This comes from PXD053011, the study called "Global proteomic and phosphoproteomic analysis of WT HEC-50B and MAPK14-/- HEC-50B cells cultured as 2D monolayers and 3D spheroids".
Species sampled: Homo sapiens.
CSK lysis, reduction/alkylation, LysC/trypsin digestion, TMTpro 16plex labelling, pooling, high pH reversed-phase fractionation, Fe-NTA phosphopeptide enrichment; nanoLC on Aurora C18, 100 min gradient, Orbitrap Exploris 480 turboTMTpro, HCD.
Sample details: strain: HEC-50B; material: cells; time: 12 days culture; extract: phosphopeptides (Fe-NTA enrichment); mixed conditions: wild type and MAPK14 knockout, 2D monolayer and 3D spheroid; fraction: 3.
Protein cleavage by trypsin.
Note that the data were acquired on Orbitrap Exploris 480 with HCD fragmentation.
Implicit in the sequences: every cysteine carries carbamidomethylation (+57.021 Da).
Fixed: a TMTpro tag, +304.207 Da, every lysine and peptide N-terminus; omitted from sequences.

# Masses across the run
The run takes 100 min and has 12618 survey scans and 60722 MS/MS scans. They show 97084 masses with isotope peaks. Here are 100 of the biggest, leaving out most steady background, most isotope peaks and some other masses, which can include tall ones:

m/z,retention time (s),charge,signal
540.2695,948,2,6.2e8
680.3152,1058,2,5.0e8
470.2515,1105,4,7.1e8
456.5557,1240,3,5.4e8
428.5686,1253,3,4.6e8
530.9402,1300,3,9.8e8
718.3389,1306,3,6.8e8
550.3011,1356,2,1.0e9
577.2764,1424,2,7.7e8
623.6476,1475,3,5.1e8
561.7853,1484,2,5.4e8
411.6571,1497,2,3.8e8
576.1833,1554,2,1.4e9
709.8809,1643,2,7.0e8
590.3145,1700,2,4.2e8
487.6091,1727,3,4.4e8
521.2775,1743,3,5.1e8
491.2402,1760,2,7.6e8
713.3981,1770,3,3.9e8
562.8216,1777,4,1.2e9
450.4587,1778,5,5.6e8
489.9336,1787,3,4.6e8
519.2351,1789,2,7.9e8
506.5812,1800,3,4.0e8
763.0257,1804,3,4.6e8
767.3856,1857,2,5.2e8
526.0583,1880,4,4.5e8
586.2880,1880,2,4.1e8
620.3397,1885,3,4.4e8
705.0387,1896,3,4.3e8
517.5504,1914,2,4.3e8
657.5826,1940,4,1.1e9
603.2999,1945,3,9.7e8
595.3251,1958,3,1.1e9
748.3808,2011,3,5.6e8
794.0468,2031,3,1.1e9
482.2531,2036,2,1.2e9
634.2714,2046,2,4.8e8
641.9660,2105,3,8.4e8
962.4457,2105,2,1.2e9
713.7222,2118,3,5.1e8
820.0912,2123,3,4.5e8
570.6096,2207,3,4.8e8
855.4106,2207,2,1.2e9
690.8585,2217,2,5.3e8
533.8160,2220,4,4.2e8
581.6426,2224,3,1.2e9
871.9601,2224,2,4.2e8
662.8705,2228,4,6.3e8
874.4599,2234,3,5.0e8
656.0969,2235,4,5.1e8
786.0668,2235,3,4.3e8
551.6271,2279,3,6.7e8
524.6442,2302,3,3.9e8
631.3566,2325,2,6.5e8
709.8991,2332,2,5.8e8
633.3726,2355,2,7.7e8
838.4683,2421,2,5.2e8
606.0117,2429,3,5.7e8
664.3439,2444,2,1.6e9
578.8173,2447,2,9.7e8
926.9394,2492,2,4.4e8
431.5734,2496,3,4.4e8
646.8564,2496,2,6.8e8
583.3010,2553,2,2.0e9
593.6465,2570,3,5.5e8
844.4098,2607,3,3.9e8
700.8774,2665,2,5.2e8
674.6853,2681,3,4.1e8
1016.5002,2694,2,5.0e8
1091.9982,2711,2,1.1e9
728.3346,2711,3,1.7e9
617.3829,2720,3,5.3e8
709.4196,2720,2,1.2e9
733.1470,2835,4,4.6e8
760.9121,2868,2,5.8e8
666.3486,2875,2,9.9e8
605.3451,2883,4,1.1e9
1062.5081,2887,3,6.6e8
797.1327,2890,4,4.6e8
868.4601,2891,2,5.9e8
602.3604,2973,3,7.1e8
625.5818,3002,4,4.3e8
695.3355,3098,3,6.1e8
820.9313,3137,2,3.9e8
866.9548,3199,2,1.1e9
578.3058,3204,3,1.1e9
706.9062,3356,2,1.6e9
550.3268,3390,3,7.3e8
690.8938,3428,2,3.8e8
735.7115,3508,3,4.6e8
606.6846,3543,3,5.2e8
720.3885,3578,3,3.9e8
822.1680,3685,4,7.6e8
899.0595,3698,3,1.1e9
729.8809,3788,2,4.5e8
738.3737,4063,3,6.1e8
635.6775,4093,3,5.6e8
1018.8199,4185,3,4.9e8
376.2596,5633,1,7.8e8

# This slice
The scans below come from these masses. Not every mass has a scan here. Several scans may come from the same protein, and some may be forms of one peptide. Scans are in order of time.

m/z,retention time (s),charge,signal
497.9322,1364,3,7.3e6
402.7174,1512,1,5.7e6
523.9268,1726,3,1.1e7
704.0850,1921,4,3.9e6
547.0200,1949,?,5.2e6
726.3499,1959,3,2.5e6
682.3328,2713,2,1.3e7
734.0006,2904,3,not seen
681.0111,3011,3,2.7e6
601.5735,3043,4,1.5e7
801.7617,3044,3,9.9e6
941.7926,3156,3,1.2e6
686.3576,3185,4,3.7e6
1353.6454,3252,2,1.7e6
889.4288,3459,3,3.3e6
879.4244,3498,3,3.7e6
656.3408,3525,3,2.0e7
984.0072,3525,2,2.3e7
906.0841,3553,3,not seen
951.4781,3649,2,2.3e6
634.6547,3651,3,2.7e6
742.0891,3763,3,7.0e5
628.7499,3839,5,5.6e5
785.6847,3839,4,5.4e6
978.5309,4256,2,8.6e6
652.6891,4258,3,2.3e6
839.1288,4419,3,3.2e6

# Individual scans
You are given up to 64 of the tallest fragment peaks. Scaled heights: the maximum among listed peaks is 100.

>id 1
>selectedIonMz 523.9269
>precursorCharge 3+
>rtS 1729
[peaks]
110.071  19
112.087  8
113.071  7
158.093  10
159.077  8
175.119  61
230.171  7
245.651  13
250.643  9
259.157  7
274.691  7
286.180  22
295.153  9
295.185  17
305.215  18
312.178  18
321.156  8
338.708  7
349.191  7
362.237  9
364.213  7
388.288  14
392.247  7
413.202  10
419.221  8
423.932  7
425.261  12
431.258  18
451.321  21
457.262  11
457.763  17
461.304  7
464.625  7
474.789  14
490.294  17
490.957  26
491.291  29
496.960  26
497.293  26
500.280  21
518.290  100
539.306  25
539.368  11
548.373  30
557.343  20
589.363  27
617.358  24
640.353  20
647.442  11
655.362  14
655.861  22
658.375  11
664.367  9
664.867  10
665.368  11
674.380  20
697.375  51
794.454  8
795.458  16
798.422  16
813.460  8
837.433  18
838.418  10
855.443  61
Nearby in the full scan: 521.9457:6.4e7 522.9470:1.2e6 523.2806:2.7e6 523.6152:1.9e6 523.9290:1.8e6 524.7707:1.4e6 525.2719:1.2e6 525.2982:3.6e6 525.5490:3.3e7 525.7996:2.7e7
Call: GS[Phospho]SVGTGTNLHR
How sure: 85%
Could also be: GSS[Phospho]VGTGTNLHR [10%]
Peak identities (best match):
mz,ion
110.07,immonium H
112.09,immonium R-NH3
158.09,y1-NH3
159.08,internal-GT
175.12,y1
295.15,y2-NH3
305.22,tag ion
312.18,y2
349.19,y6(2+)
362.24,b1
419.22,y8-H2O(2+)
425.26,y3
431.26,b2-H3PO4
518.29,b3-H3PO4
539.31,y4
617.36,b4-H3PO4
640.35,y5
674.38,b5-H3PO4
697.38,y6
798.42,y7
837.43,y8-H2O
838.42,y8-NH3
855.44,y8

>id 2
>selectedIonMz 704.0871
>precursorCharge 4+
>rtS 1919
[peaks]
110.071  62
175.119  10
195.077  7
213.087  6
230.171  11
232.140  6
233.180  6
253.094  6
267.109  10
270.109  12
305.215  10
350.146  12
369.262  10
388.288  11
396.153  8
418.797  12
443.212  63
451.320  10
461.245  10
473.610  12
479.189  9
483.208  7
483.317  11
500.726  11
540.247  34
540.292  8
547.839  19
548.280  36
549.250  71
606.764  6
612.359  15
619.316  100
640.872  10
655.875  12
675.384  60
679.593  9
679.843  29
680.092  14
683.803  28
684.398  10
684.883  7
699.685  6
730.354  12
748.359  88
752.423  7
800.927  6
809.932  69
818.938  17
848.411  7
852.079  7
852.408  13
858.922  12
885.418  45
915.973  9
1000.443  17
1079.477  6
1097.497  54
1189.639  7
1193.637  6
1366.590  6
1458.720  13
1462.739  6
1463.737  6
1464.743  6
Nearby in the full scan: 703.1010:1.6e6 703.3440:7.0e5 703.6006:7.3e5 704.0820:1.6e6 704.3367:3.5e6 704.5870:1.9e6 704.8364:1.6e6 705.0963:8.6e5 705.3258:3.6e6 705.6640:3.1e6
Call: KVEEEGS[Phospho]PGDPDHEASTQGR
How sure: 99%
Peak identities:
mz,ion
110.07,immonium H
175.12,y1
213.09,internal-DP
232.14,y2
253.09,internal-DH
267.11,internal-HE
270.11,internal-PGD
305.22,tag ion
350.15,internal-PDH
369.26,b1(2+)
418.80,b2(2+)
443.21,y8(2+)
461.25,y4
479.19,internal-PDHE
483.32,b3(2+)
500.73,y9(2+)
540.25,y10-H2O(2+)
547.84,b4(2+)
548.28,y5
549.25,y10(2+)
606.76,y11(2+)
612.36,b5(2+)
619.32,y6
640.87,b6(2+)
675.38,b7-H3PO4(2+)
679.59,precursor-H3PO4(4+)
679.84,precursor-H3PO4(4+) 13C
680.09,precursor-H3PO4(4+) 13C2
683.80,y13(2+)
730.35,y7-H2O
748.36,y7
752.42,b9-H3PO4(2+)
809.93,b10-H3PO4(2+)
858.92,b10(2+)
885.42,y8
915.97,b12-H3PO4(2+)
1000.44,y9
1079.48,y10-H2O
1097.50,y10
1366.59,y13

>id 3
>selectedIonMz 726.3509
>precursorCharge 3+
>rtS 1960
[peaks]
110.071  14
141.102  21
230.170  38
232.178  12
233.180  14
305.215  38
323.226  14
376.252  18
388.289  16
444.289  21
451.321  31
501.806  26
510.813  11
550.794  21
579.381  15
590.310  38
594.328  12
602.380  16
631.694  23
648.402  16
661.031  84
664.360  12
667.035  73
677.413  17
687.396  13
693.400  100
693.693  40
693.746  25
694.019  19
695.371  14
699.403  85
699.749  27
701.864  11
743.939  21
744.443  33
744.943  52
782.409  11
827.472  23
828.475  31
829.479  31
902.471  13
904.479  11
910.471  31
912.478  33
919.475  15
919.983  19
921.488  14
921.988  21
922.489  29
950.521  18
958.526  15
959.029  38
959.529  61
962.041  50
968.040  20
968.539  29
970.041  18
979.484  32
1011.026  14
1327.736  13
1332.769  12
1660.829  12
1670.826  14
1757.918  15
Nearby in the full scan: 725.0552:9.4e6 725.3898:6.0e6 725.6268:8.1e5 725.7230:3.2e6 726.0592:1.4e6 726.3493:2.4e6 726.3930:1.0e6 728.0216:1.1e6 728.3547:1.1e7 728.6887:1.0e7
Call: AMSTSQS[Phospho]PTRS[Phospho]QK
How sure: 95%
Peak identities:
mz,ion
305.22,tag ion
376.25,b1
451.32,y1
501.81,y6-H3PO4(2+)
550.79,y6(2+)
579.38,y2
594.33,b3
648.40,y3-H3PO4
693.69,precursor-H3PO4(3+)
695.37,b4
782.41,b5
902.47,y4
910.47,b6
979.48,b7-H3PO4

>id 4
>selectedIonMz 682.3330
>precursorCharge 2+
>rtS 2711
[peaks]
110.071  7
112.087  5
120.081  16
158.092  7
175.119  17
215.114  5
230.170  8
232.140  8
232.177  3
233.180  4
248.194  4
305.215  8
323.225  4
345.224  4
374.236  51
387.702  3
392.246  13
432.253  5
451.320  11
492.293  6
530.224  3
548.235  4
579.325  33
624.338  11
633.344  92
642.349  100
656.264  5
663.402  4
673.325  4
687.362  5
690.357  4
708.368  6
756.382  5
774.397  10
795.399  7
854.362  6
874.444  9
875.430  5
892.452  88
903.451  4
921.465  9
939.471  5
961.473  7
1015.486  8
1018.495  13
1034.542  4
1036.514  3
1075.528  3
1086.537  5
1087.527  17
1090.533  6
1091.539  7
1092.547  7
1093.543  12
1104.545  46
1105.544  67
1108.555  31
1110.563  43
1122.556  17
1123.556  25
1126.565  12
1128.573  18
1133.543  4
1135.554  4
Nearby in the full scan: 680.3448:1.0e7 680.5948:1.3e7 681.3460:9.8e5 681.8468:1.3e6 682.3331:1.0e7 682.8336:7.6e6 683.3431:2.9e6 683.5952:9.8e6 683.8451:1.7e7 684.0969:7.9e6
Call: S[Phospho]PSESFIGR
How sure: 99%
Peak identities:
mz,ion
112.09,immonium R-NH3
120.08,immonium F
158.09,y1-NH3
175.12,y1
215.11,y2-NH3
232.14,y2
305.22,tag ion
345.22,y3
492.29,y4
548.24,internal-PSESF
579.33,y5
633.34,precursor-H3PO4(2+)
673.33,precursor-H2O(2+)
687.36,b4-H3PO4
690.36,y6-H2O
708.37,y6
774.40,b5-H3PO4
795.40,y7
854.36,b5-H2O
874.44,y8-H2O
875.43,y8-NH3
892.45,y8
921.47,b6-H3PO4
1034.54,b7-H3PO4

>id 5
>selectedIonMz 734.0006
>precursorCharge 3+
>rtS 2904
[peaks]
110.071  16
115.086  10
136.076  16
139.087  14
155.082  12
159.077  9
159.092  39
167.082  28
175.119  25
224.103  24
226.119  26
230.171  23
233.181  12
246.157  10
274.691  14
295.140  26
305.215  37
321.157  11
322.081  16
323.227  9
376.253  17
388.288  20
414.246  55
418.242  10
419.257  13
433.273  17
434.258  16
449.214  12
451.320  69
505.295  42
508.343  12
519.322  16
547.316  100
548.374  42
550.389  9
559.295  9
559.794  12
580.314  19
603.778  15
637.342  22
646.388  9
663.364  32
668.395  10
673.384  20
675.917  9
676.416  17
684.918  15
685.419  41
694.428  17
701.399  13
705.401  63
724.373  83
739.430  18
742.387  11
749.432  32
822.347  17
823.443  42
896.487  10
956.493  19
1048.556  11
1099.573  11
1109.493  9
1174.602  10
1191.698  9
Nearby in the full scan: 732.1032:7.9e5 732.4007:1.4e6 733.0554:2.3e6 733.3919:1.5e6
Call: AGNWPGS[Phospho]PQVSGPS[Phospho]PAAR
How sure: 99%
Peak identities:
mz,ion
159.09,immonium W
175.12,y1
246.16,y2
305.22,tag ion
322.08,internal-PGS[Phospho]
376.25,b1
414.25,y4
433.27,b2
519.32,a3
547.32,b3
637.34,y7-H3PO4
724.37,y8-H3PO4
822.35,y8
823.44,y9-H3PO4
956.49,b7-H3PO4
1048.56,y11-H3PO4

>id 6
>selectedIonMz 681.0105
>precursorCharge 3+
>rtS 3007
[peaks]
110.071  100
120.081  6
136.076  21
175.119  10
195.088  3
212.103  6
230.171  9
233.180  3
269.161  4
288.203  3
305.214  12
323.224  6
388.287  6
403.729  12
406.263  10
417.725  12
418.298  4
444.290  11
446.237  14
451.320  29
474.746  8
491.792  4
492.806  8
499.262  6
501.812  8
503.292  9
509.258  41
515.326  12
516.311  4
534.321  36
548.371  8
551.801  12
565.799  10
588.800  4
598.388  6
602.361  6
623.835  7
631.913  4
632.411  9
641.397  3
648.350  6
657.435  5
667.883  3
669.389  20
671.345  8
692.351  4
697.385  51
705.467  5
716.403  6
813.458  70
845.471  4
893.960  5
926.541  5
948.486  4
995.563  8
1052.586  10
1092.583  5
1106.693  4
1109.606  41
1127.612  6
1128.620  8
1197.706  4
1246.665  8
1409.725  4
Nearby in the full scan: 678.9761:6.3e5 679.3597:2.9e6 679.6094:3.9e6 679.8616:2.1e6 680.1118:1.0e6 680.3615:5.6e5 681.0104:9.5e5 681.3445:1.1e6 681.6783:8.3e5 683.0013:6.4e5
Call: TQYHGGS[Phospho]LPNVSQLR
How sure: 99%
Peak identities:
mz,ion
110.07,immonium H
136.08,immonium Y
175.12,y1
195.09,internal-HG
212.10,internal-PN
288.20,y2
305.21,tag ion
406.26,b1
417.73,b4(2+)
446.24,b5(2+)
474.75,b6(2+)
503.29,y4
509.26,b7-H3PO4(2+)
516.31,b2-H2O
534.32,b2
565.80,b8-H3PO4(2+)
602.36,y5
623.84,y12-H3PO4(2+)
648.35,precursor-H3PO4(3+)
669.39,a3
671.35,b10-H3PO4(2+)
697.39,b3
716.40,y6
813.46,y7
926.54,y8
948.49,b6
995.56,y9-H3PO4
1052.59,y10-H3PO4
1109.61,y11-H3PO4
1246.67,y12-H3PO4
1409.73,y13-H3PO4

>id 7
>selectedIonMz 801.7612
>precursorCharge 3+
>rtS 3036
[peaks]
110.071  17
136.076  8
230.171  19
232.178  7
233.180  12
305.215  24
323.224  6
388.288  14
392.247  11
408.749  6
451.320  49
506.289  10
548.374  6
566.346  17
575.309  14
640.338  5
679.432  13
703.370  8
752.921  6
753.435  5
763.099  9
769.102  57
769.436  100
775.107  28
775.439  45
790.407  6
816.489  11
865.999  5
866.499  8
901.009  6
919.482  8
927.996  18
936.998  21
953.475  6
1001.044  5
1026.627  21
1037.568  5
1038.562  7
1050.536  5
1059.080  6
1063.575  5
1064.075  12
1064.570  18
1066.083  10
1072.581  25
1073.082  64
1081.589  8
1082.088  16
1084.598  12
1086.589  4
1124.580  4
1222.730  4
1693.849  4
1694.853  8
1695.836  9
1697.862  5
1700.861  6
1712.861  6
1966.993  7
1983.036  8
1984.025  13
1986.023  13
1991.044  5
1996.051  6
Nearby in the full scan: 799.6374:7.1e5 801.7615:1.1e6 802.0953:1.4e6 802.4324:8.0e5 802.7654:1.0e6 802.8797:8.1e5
Call: SNS[Phospho]QSYIGRPIHLDK
How sure: 95%
Peak identities:
mz,ion
110.07,immonium H
136.08,immonium Y
305.22,tag ion
392.25,b1
408.75,y4(2+)
451.32,y1
506.29,b2
566.35,y2
575.31,b3-H3PO4
640.34,b9-H3PO4(2+)
679.43,y3
703.37,b4-H3PO4
769.10,precursor-H3PO4(3+)
769.44,precursor-H3PO4(3+) 13C
790.41,b5-H3PO4
816.49,y4
866.00,y12(2+)
866.50,y12(2+) 13C
928.00,b14-H3PO4(2+)
1026.63,y6
1222.73,y8-NH3

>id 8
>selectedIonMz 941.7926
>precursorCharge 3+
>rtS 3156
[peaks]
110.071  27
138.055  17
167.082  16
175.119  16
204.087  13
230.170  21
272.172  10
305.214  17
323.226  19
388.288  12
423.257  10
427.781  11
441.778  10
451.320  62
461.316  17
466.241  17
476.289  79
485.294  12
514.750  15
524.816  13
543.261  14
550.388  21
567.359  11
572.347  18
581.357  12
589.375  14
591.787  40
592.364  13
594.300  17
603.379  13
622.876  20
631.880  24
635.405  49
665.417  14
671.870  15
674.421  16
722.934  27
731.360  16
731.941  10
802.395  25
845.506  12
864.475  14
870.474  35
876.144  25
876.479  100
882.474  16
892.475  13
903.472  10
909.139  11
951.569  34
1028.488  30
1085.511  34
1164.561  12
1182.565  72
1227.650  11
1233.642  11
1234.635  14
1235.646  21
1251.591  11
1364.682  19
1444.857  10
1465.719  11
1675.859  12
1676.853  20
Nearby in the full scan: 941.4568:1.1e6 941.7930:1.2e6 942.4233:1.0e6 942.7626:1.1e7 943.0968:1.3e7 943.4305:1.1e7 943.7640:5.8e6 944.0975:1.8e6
Call: RQPPVS[Phospho]PLTLS[Phospho]PGPEAHQGFSR as its M+1 isotope
How sure: 99%
Peak identities:
mz,ion
110.07,immonium H
175.12,y1
305.21,tag ion
441.78,b5(2+)
461.32,b1
466.24,y4
476.29,b6-H3PO4(2+)
514.75,y9(2+)
524.82,b7-H3PO4(2+)
543.26,y10(2+)
572.35,b2-NH3
581.36,b8-H3PO4(2+)
589.38,b2
591.79,y11(2+)
594.30,y5
631.88,b9-H3PO4(2+)
671.87,b9-H2O(2+)
731.36,y6
802.40,y7
951.57,b6-H3PO4
1028.49,y9
1085.51,y10
1164.56,y11-H2O
1182.57,y11
1251.59,y12-H3PO4
1364.68,y13-H3PO4
1465.72,y14-H3PO4
1675.86,y16-H3PO4
1676.85,y16-H3PO4 13C

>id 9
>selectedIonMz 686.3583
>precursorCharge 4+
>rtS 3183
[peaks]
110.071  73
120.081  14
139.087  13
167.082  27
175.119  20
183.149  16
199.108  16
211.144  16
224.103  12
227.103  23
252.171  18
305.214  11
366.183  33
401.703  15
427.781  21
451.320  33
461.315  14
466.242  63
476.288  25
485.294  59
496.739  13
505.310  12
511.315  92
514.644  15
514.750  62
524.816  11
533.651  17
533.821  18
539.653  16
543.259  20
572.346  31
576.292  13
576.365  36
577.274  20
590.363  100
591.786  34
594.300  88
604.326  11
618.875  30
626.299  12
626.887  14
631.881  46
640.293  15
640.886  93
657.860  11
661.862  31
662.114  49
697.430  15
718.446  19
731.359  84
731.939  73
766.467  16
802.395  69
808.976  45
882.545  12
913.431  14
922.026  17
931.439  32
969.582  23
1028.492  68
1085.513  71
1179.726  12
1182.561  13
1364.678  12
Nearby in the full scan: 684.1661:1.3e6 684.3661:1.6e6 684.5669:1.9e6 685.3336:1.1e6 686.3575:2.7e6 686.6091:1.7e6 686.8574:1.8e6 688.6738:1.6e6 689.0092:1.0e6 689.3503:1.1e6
Call: RQPPVSPLTLS[Phospho]PGPEAHQGFSR
How sure: 99%
Peak identities:
mz,ion
110.07,immonium H
120.08,immonium F
175.12,y1
183.15,internal-PL-CO
199.11,internal-PE-CO
211.14,internal-PL
227.10,internal-PE
305.21,tag ion
366.18,y6(2+)
401.70,y7(2+)
461.32,b1
466.24,y4
476.29,b6-H2O(2+)
485.29,b6(2+)
514.75,y9(2+)
524.82,b7-H2O(2+)
533.82,b7(2+)
543.26,y10(2+)
572.35,b2-NH3
576.29,y5-H2O
577.27,y5-NH3
590.36,b8(2+)
591.79,y11(2+)
594.30,y5
626.30,y12-H3PO4(2+)
631.88,b9-H2O(2+)
640.89,b9(2+)
661.86,precursor-H3PO4(4+)
662.11,precursor-H3PO4(4+) 13C
697.43,b10(2+)
731.36,y6
731.94,b11-H3PO4(2+)
802.40,y7
808.98,b13-H3PO4(2+)
882.55,b5
913.43,y8-H2O
922.03,b15-H3PO4(2+)
931.44,y8
969.58,b6
1028.49,y9
1085.51,y10
1179.73,b8
1182.56,y11
1364.68,y13-H3PO4

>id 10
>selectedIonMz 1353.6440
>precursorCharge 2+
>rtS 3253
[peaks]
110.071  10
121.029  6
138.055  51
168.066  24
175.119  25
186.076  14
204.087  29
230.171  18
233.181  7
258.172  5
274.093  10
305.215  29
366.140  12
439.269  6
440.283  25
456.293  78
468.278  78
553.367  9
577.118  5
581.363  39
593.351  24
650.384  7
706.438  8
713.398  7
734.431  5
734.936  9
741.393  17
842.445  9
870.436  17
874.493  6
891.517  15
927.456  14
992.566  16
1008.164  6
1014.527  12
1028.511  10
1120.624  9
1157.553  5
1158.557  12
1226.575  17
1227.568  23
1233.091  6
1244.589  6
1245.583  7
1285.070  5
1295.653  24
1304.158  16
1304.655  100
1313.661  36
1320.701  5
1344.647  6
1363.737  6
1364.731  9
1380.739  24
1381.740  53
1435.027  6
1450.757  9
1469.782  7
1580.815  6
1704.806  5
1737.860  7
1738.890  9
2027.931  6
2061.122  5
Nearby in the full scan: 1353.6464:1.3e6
Call: YLCEGTES[Phospho]PYQTGQLHPAIR as its M+2 isotope
How sure: 95%
Peak identities:
mz,ion
110.07,immonium H
175.12,y1
305.22,tag ion
439.27,y4-NH3
440.28,a1
456.29,y4
468.28,b1
553.37,a2
581.36,b2
593.35,y5
706.44,y6
713.40,a3
741.39,b3
842.45,a4
870.44,b4
874.49,y8-NH3
891.52,y8
927.46,b5
992.57,y9
1028.51,b6
1120.62,y10
1157.55,b7
1158.56,b7 13C
1226.58,b8-H3PO4
1227.57,b8-H3PO4 13C
1380.74,y12
1381.74,y12 13C

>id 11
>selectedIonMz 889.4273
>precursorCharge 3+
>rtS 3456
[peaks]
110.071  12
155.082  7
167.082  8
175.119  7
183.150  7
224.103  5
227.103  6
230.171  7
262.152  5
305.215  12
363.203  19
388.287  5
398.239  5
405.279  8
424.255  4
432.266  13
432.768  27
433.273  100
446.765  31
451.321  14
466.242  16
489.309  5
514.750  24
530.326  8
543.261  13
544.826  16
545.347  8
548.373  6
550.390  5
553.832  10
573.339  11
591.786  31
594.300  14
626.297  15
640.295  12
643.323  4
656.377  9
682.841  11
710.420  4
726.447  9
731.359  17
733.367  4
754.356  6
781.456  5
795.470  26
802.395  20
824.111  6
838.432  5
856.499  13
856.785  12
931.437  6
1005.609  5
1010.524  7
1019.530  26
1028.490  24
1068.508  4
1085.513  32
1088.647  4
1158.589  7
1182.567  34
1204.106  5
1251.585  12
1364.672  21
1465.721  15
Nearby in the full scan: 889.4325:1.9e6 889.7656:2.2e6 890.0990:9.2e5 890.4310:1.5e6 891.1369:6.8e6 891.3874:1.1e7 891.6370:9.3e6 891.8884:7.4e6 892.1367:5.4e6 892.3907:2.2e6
Relative to scan 9, this peptide measures about 76.14 Da lighter. Shared peaks include scan 9's y7, y8, y9, y9(2+), y10, y10(2+), y11 and y11(2+).
Call: QPPVS[Phospho]PLTLS[Phospho]PGPEAHQGFSR
How sure: 99%
Peak identities:
mz,ion
110.07,immonium H
155.08,internal-PG
175.12,y1
227.10,internal-PE
262.15,y2
305.22,tag ion
405.28,a1
433.27,b1
466.24,y4
514.75,y9(2+)
530.33,b2
543.26,y10(2+)
591.79,y11(2+)
594.30,y5
626.30,y12-H3PO4(2+)
682.84,y13-H3PO4(2+)
726.45,b4
731.36,y6
733.37,y14-H3PO4(2+)
795.47,b5-H3PO4
802.40,y7
838.43,y16-H3PO4(2+)
931.44,y8
1005.61,b7-H3PO4
1028.49,y9
1068.51,y20-H3PO4(2+)
1085.51,y10
1182.57,y11
1251.59,y12-H3PO4
1364.67,y13-H3PO4
1465.72,y14-H3PO4

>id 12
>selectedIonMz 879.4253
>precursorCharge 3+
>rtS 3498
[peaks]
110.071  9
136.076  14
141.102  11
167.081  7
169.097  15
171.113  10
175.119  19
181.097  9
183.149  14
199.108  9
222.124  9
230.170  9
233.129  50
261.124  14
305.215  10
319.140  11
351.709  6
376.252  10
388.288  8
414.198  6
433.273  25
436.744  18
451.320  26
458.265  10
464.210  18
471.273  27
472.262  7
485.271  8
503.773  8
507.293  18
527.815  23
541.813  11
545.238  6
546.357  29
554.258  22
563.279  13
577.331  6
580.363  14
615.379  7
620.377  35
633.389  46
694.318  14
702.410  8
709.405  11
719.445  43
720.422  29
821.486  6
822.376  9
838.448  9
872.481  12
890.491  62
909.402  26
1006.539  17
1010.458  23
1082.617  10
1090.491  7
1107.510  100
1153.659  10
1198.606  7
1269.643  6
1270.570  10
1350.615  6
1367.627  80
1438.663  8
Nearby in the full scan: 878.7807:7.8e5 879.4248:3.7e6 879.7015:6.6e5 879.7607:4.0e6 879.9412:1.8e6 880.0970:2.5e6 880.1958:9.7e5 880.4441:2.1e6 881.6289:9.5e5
Call: QLSSTS[Phospho]PLAPYPTSQMVSSDR
How sure: 70%
Could also be: QLSST[Phospho]SPLAPYPTSQMVSSDR [20%]; QLSS[Phospho]TSPLAPYPTSQMVSSDR [10%]
Peak identities (best match):
mz,ion
136.08,immonium Y
141.10,internal-AP-CO
169.10,internal-AP
171.11,internal-PT-CO
175.12,y1
181.10,internal-PT-H2O
199.11,internal-PT
233.13,internal-PY-CO
261.12,internal-PY
305.22,tag ion
414.20,internal-PTSQ
433.27,b1
464.21,y4
545.24,internal-PTSQM
546.36,b2
554.26,y10(2+)
563.28,y5
615.38,b3-H2O
633.39,b3
694.32,y6
702.41,b4-H2O
720.42,b4
822.38,y7
890.49,b6-H3PO4
909.40,y8
1010.46,y9
1090.49,y10-NH3
1107.51,y10
1198.61,b8
1269.64,b9
1270.57,y11
1367.63,y12
1438.66,y13

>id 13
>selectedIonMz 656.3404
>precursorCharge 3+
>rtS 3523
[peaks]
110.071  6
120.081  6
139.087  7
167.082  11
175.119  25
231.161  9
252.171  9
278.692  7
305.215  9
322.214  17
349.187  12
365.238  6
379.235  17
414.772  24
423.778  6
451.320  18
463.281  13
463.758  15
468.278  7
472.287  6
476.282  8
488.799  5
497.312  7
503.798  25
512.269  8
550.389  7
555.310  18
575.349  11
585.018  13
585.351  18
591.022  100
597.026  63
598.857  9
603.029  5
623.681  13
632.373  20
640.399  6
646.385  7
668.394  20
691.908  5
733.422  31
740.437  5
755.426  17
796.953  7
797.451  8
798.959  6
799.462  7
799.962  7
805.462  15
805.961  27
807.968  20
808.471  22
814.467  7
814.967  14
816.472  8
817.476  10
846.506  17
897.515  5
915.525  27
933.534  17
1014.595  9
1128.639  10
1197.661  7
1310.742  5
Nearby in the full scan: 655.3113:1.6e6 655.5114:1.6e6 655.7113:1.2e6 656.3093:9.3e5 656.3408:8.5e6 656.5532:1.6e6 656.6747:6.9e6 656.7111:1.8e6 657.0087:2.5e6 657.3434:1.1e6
Call: RLS[Phospho]NVS[Phospho]LTGVSTIR
How sure: 99%
Peak identities:
mz,ion
175.12,y1
231.16,b1(2+)
305.22,tag ion
322.21,b3-H3PO4(2+)
379.24,b4-H3PO4(2+)
476.28,y4
512.27,b6-H3PO4(2+)
575.35,y5
623.68,precursor-H3PO4(3+)
632.37,y6
733.42,y7
846.51,y8
915.53,y9-H3PO4
1014.60,y10-H3PO4
1128.64,y11-H3PO4

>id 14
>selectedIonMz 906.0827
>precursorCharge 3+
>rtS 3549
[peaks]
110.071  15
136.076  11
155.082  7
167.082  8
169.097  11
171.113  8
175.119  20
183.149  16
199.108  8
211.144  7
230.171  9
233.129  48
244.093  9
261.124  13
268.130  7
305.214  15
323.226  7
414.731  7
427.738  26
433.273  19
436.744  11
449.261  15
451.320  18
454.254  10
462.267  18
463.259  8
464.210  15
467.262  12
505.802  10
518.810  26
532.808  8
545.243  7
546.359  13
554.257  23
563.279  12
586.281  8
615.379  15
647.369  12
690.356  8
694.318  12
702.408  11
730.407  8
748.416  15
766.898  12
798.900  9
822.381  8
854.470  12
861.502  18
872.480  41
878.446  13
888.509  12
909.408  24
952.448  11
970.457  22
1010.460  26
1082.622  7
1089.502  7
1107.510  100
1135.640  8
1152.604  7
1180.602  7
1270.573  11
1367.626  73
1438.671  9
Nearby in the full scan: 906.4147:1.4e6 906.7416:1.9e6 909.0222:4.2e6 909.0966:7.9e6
Call: QLS[Phospho]STS[Phospho]PLAPYPTSQMVSSDR
How sure: 60%
Could also be: QLSS[Phospho]TS[Phospho]PLAPYPTSQMVSSDR [15%]; QLS[Phospho]ST[Phospho]SPLAPYPTSQMVSSDR [10%]; QLSST[Phospho]S[Phospho]PLAPYPTSQMVSSDR [5%]
Peak identities (best match):
mz,ion
136.08,immonium Y
169.10,internal-AP
171.11,internal-PT-CO
175.12,y1
183.15,internal-PL-CO
199.11,internal-PT
211.14,internal-PL
233.13,internal-PY-CO
261.12,internal-PY
305.21,tag ion
433.27,b1
464.21,y4
545.24,internal-PTSQM
546.36,b2
554.26,y10(2+)
563.28,y5
615.38,b3-H3PO4
694.32,y6
702.41,b4-H3PO4
822.38,y7
909.41,y8
970.46,b6-H3PO4
1010.46,y9
1089.50,y10-H2O
1107.51,y10
1180.60,b8-H3PO4
1270.57,y11
1367.63,y12
1438.67,y13

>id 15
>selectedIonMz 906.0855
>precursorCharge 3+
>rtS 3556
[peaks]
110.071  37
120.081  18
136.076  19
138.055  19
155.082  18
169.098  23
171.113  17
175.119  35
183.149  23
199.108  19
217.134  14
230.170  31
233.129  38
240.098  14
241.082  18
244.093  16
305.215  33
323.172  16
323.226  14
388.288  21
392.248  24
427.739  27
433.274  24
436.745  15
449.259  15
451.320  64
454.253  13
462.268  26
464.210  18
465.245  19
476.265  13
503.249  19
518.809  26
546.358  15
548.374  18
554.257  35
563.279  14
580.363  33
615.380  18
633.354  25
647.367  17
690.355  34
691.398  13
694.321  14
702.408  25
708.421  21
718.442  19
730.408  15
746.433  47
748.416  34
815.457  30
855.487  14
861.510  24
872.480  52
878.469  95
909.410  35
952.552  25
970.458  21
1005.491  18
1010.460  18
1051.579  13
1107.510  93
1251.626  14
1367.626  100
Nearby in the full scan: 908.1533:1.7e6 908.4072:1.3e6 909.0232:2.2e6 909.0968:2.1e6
Call: QLS[Phospho]STS[Phospho]PLAPYPTSQMVSSDR
How sure: 60%
Could also be: QLSS[Phospho]TS[Phospho]PLAPYPTSQMVSSDR [15%]; QLS[Phospho]ST[Phospho]SPLAPYPTSQMVSSDR [10%]; QLSST[Phospho]S[Phospho]PLAPYPTSQMVSSDR [5%]
Peak identities (best match):
mz,ion
136.08,immonium Y
175.12,y1
305.22,tag ion
433.27,b1
464.21,y4
546.36,b2
554.26,y10(2+)
563.28,y5
615.38,b3-H3PO4
694.32,y6
702.41,b4-H3PO4
909.41,y8
970.46,b6-H3PO4
1010.46,y9
1107.51,y10
1251.63,b9-H3PO4
1367.63,y12

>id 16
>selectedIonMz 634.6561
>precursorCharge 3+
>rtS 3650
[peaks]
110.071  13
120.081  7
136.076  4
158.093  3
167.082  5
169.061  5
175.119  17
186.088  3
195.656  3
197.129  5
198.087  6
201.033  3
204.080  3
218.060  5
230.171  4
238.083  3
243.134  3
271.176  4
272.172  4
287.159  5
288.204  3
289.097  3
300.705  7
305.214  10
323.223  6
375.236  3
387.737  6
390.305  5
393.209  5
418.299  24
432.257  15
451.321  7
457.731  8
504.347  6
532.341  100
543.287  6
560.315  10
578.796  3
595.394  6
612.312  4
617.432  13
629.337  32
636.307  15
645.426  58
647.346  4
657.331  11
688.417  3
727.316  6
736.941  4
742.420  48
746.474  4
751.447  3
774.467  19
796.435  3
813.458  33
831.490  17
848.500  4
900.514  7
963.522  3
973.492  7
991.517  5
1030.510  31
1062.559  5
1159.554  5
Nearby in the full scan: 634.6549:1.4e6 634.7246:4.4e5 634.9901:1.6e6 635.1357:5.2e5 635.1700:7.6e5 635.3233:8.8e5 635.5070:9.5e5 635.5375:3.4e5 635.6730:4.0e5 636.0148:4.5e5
Call: LNLEGCALS[Phospho]QGSLR
How sure: 99%
Peak identities:
mz,ion
158.09,y1-NH3
175.12,y1
186.09,internal-QG
218.06,internal-GC
243.13,internal-LE
271.18,y2-NH3
288.20,y2
289.10,internal-GCA
305.21,tag ion
375.24,y3
390.31,a1
418.30,b1
432.26,y4
504.35,a2
532.34,b2
543.29,y5-NH3
560.32,y5
617.43,a3
629.34,y6-H3PO4
645.43,b3
727.32,y6
742.42,y7-H3PO4
746.47,a4
774.47,b4
813.46,y8-H3PO4
831.49,b5
963.52,a6
991.52,b6
1030.51,y10-H3PO4
1062.56,b7
1159.55,y11-H3PO4

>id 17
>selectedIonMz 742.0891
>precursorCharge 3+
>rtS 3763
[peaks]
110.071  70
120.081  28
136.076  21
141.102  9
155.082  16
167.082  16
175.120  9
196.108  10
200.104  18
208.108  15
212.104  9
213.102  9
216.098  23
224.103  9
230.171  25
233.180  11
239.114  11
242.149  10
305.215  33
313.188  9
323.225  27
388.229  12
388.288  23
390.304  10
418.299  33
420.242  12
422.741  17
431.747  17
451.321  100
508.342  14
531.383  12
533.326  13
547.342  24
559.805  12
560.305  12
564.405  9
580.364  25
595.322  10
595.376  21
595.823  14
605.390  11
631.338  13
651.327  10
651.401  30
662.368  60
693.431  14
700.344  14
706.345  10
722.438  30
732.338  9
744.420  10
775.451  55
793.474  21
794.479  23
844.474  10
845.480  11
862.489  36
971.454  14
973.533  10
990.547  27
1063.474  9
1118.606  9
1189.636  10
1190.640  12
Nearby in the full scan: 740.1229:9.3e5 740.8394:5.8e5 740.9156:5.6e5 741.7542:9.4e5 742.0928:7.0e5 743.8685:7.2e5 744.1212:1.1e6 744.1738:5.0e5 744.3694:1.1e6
Call: IEDLSQQAQLAAAEK as its M+1 isotope
How sure: 90%
Peak identities:
mz,ion
200.10,internal-QA
216.10,internal-SQ
242.15,internal-QL
305.22,tag ion
313.19,internal-AQL
390.30,a1
418.30,b1
451.32,y1
547.34,b2
580.36,y2
651.40,y3
662.37,b3
722.44,y4
775.45,b4
793.47,y5
794.48,y5 13C
844.47,b5-H2O
845.48,b5-H2O 13C
862.49,b5
990.55,b6
1118.61,b7
1189.64,b8
1190.64,b8 13C

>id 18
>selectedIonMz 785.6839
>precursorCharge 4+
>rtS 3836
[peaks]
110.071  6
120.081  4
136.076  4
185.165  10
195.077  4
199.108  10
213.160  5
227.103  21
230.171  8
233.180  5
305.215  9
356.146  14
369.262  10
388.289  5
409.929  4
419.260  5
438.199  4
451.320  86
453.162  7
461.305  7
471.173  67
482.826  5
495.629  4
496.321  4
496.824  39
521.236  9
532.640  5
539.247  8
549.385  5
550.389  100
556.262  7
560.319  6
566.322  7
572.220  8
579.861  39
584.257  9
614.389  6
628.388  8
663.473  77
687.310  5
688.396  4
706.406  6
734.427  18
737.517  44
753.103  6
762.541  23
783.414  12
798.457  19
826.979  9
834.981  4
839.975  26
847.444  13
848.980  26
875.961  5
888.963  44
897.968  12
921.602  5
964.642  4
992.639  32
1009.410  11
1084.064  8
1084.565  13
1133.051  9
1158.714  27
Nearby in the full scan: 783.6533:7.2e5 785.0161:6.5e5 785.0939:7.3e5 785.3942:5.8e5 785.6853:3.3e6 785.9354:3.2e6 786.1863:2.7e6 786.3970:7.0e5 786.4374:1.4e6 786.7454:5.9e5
Call: KPSAPS[Phospho]PPDQTPEEDLVIVK
How sure: 99%
Peak identities:
mz,ion
185.17,internal-LV-CO
199.11,internal-TP
213.16,internal-LV
227.10,internal-PE
305.22,tag ion
356.15,internal-PEE
369.26,b1(2+)
438.20,internal-PPDQ
451.32,y1
461.31,b3(2+)
471.17,internal-PEED
496.82,b4(2+)
539.25,internal-PPDQT
550.39,y2
579.86,b6-H3PO4(2+)
584.26,internal-PEEDL
628.39,b7-H3PO4(2+)
663.47,y3
734.43,b9-H3PO4(2+)
737.52,b1
762.54,y4
783.41,b9(2+)
798.46,b10-H3PO4(2+)
847.44,b10(2+)
848.98,b11-H3PO4(2+)
888.96,b11-H2O(2+)
897.97,b11(2+)
921.60,b3
964.64,a4
992.64,b4
1084.06,b15-H3PO4(2+)
1084.57,b15-H3PO4(2+) 13C
1133.05,b15(2+)
1158.71,b6-H3PO4

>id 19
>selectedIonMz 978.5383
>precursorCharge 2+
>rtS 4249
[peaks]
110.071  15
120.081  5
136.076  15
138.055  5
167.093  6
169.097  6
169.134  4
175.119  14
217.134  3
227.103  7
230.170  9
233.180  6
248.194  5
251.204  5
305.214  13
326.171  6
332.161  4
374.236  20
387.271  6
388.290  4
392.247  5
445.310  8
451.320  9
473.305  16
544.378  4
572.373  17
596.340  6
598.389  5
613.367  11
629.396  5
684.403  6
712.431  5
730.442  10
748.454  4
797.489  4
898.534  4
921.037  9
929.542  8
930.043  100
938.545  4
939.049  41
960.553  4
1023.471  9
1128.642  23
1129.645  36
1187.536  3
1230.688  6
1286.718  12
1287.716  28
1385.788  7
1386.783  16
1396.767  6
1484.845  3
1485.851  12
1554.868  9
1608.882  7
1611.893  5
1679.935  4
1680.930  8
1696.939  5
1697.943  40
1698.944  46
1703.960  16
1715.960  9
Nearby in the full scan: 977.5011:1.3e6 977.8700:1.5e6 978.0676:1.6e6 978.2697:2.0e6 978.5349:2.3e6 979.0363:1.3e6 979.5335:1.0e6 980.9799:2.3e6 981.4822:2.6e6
Call: S[Phospho]VVGTPAYLAPEVLR
How sure: 90%
Peak identities:
mz,ion
136.08,immonium Y
175.12,y1
305.21,tag ion
326.17,internal-PEV
332.16,internal-PAY
387.27,y3
473.31,b2-H3PO4
572.37,b3-H3PO4
596.34,y5-NH3
613.37,y5
629.40,b4-H3PO4
684.40,y6
730.44,b5-H3PO4
797.49,y7
898.53,b7-H3PO4
929.54,precursor-H3PO4(2+)
960.55,y8
1128.64,y10
1286.72,y12
1385.79,y13
1484.85,y14

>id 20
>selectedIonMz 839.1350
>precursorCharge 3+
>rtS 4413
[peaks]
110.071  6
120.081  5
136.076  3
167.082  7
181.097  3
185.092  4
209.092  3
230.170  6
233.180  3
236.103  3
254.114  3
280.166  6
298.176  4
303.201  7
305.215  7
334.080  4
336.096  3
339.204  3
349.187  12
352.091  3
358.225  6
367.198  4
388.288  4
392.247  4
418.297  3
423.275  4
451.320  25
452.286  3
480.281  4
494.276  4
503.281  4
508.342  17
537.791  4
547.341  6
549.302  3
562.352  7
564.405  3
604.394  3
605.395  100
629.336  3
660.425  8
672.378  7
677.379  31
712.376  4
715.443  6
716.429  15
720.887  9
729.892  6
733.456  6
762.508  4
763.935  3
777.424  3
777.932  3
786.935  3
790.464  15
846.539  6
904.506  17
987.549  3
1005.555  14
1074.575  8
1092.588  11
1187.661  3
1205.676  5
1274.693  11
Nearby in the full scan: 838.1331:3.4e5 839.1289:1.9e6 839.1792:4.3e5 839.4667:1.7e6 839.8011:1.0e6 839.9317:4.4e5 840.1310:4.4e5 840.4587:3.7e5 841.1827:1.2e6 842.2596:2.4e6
Call: SGLDLNTSLS[Phospho]PSLLQPGK
How sure: 75%
Could also be: SGLDLNTSLSPS[Phospho]LLQPGK [15%]
Peak identities (best match):
mz,ion
167.08,internal-PS-H2O
185.09,internal-PS
280.17,internal-PSL-H2O
298.18,internal-PSL
303.20,y3(2+)
305.22,tag ion
334.08,internal-S[Phospho]PS-H2O
339.20,internal-LQP
352.09,internal-S[Phospho]PS
392.25,b1
451.32,y1
452.29,internal-LLQP
508.34,y2
562.35,b3
605.40,y3
677.38,b4
715.44,y4-H2O
716.43,y4-NH3
733.46,y4
790.46,b5
846.54,y5
904.51,b6
987.55,b7-H2O
1005.56,b7
1074.58,b8-H2O
1092.59,b8
1187.66,b9-H2O
1205.68,b9
1274.69,b10-H3PO4

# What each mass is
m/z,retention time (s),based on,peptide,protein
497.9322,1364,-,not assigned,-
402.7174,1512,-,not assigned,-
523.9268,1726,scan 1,GS[Phospho]SVGTGTNLHR (site uncertain),PRKD1
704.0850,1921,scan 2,KVEEEGS[Phospho]PGDPDHEASTQGR,OGFR
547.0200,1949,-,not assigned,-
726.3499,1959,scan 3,AMSTSQS[Phospho]PTRS[Phospho]QK,ZKSCAN8
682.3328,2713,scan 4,S[Phospho]PSESFIGR,PRKD1
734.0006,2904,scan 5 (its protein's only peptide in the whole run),AGNWPGS[Phospho]PQVSGPS[Phospho]PAAR,MED14 (rests on one peptide)
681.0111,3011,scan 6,TQYHGGS[Phospho]LPNVSQLR,CRTC3
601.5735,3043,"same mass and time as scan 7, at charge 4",SNS[Phospho]QSYIGRPIHLDK,PRKD1
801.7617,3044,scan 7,SNS[Phospho]QSYIGRPIHLDK,PRKD1
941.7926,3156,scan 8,RQPPVS[Phospho]PLTLS[Phospho]PGPEAHQGFSR as its M+1 isotope,CRTC3
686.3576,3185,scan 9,RQPPVSPLTLS[Phospho]PGPEAHQGFSR,CRTC3
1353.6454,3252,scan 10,YLCEGTES[Phospho]PYQTGQLHPAIR as its M+2 isotope,PTPRK
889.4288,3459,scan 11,QPPVS[Phospho]PLTLS[Phospho]PGPEAHQGFSR,CRTC3
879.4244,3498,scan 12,QLSSTS[Phospho]PLAPYPTSQMVSSDR (site uncertain),CRTC3
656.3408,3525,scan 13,RLS[Phospho]NVS[Phospho]LTGVSTIR,PRKD1
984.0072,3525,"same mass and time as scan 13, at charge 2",RLS[Phospho]NVS[Phospho]LTGVSTIR,PRKD1
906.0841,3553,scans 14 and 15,QLS[Phospho]STS[Phospho]PLAPYPTSQMVSSDR (site uncertain),CRTC3
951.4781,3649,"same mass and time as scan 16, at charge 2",LNLEGCALS[Phospho]QGSLR,OGFR
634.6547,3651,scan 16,LNLEGCALS[Phospho]QGSLR,OGFR
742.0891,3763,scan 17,IEDLSQQAQLAAAEK as its M+1 isotope,-
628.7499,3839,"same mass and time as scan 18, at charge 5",KPSAPS[Phospho]PPDQTPEEDLVIVK,ZKSCAN8
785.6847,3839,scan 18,KPSAPS[Phospho]PPDQTPEEDLVIVK,ZKSCAN8
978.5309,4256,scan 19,S[Phospho]VVGTPAYLAPEVLR,PRKD1 (or a close relative)
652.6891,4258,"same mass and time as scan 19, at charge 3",S[Phospho]VVGTPAYLAPEVLR,PRKD1 (or a close relative)
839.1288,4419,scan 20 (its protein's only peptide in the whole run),SGLDLNTSLS[Phospho]PSLLQPGK (site uncertain),RBBP8 (rests on one peptide)

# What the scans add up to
- Scans 1, 4, 7, 13 and 19: 5 peptides of Serine/threonine-protein kinase D1 (PRKD1, Q15139). These scans cover residues 203-216, 235-243, 247-261, 547-558 and 742-756 of its 912 residues. 1 of the peptides could also come from a close relative.
- Scans 2 and 16: 2 peptides of Opioid growth factor receptor (OGFR, Q9NZT2). These scans cover residues 309-328 and 412-425 of its 677 residues.
- Scans 3 and 18: 2 peptides of Zinc finger protein with KRAB and SCAN domains 8 (ZKSCAN8, Q15776). These scans cover residues 7-26 and 187-199 of its 578 residues.
- Scans 6, 8, 9, 11, 12, 14 and 15: 4 peptides of CREB-regulated transcription coactivator 3 (CRTC3, Q6UUV7). These scans cover residues 56-70 and 386-428 of its 619 residues.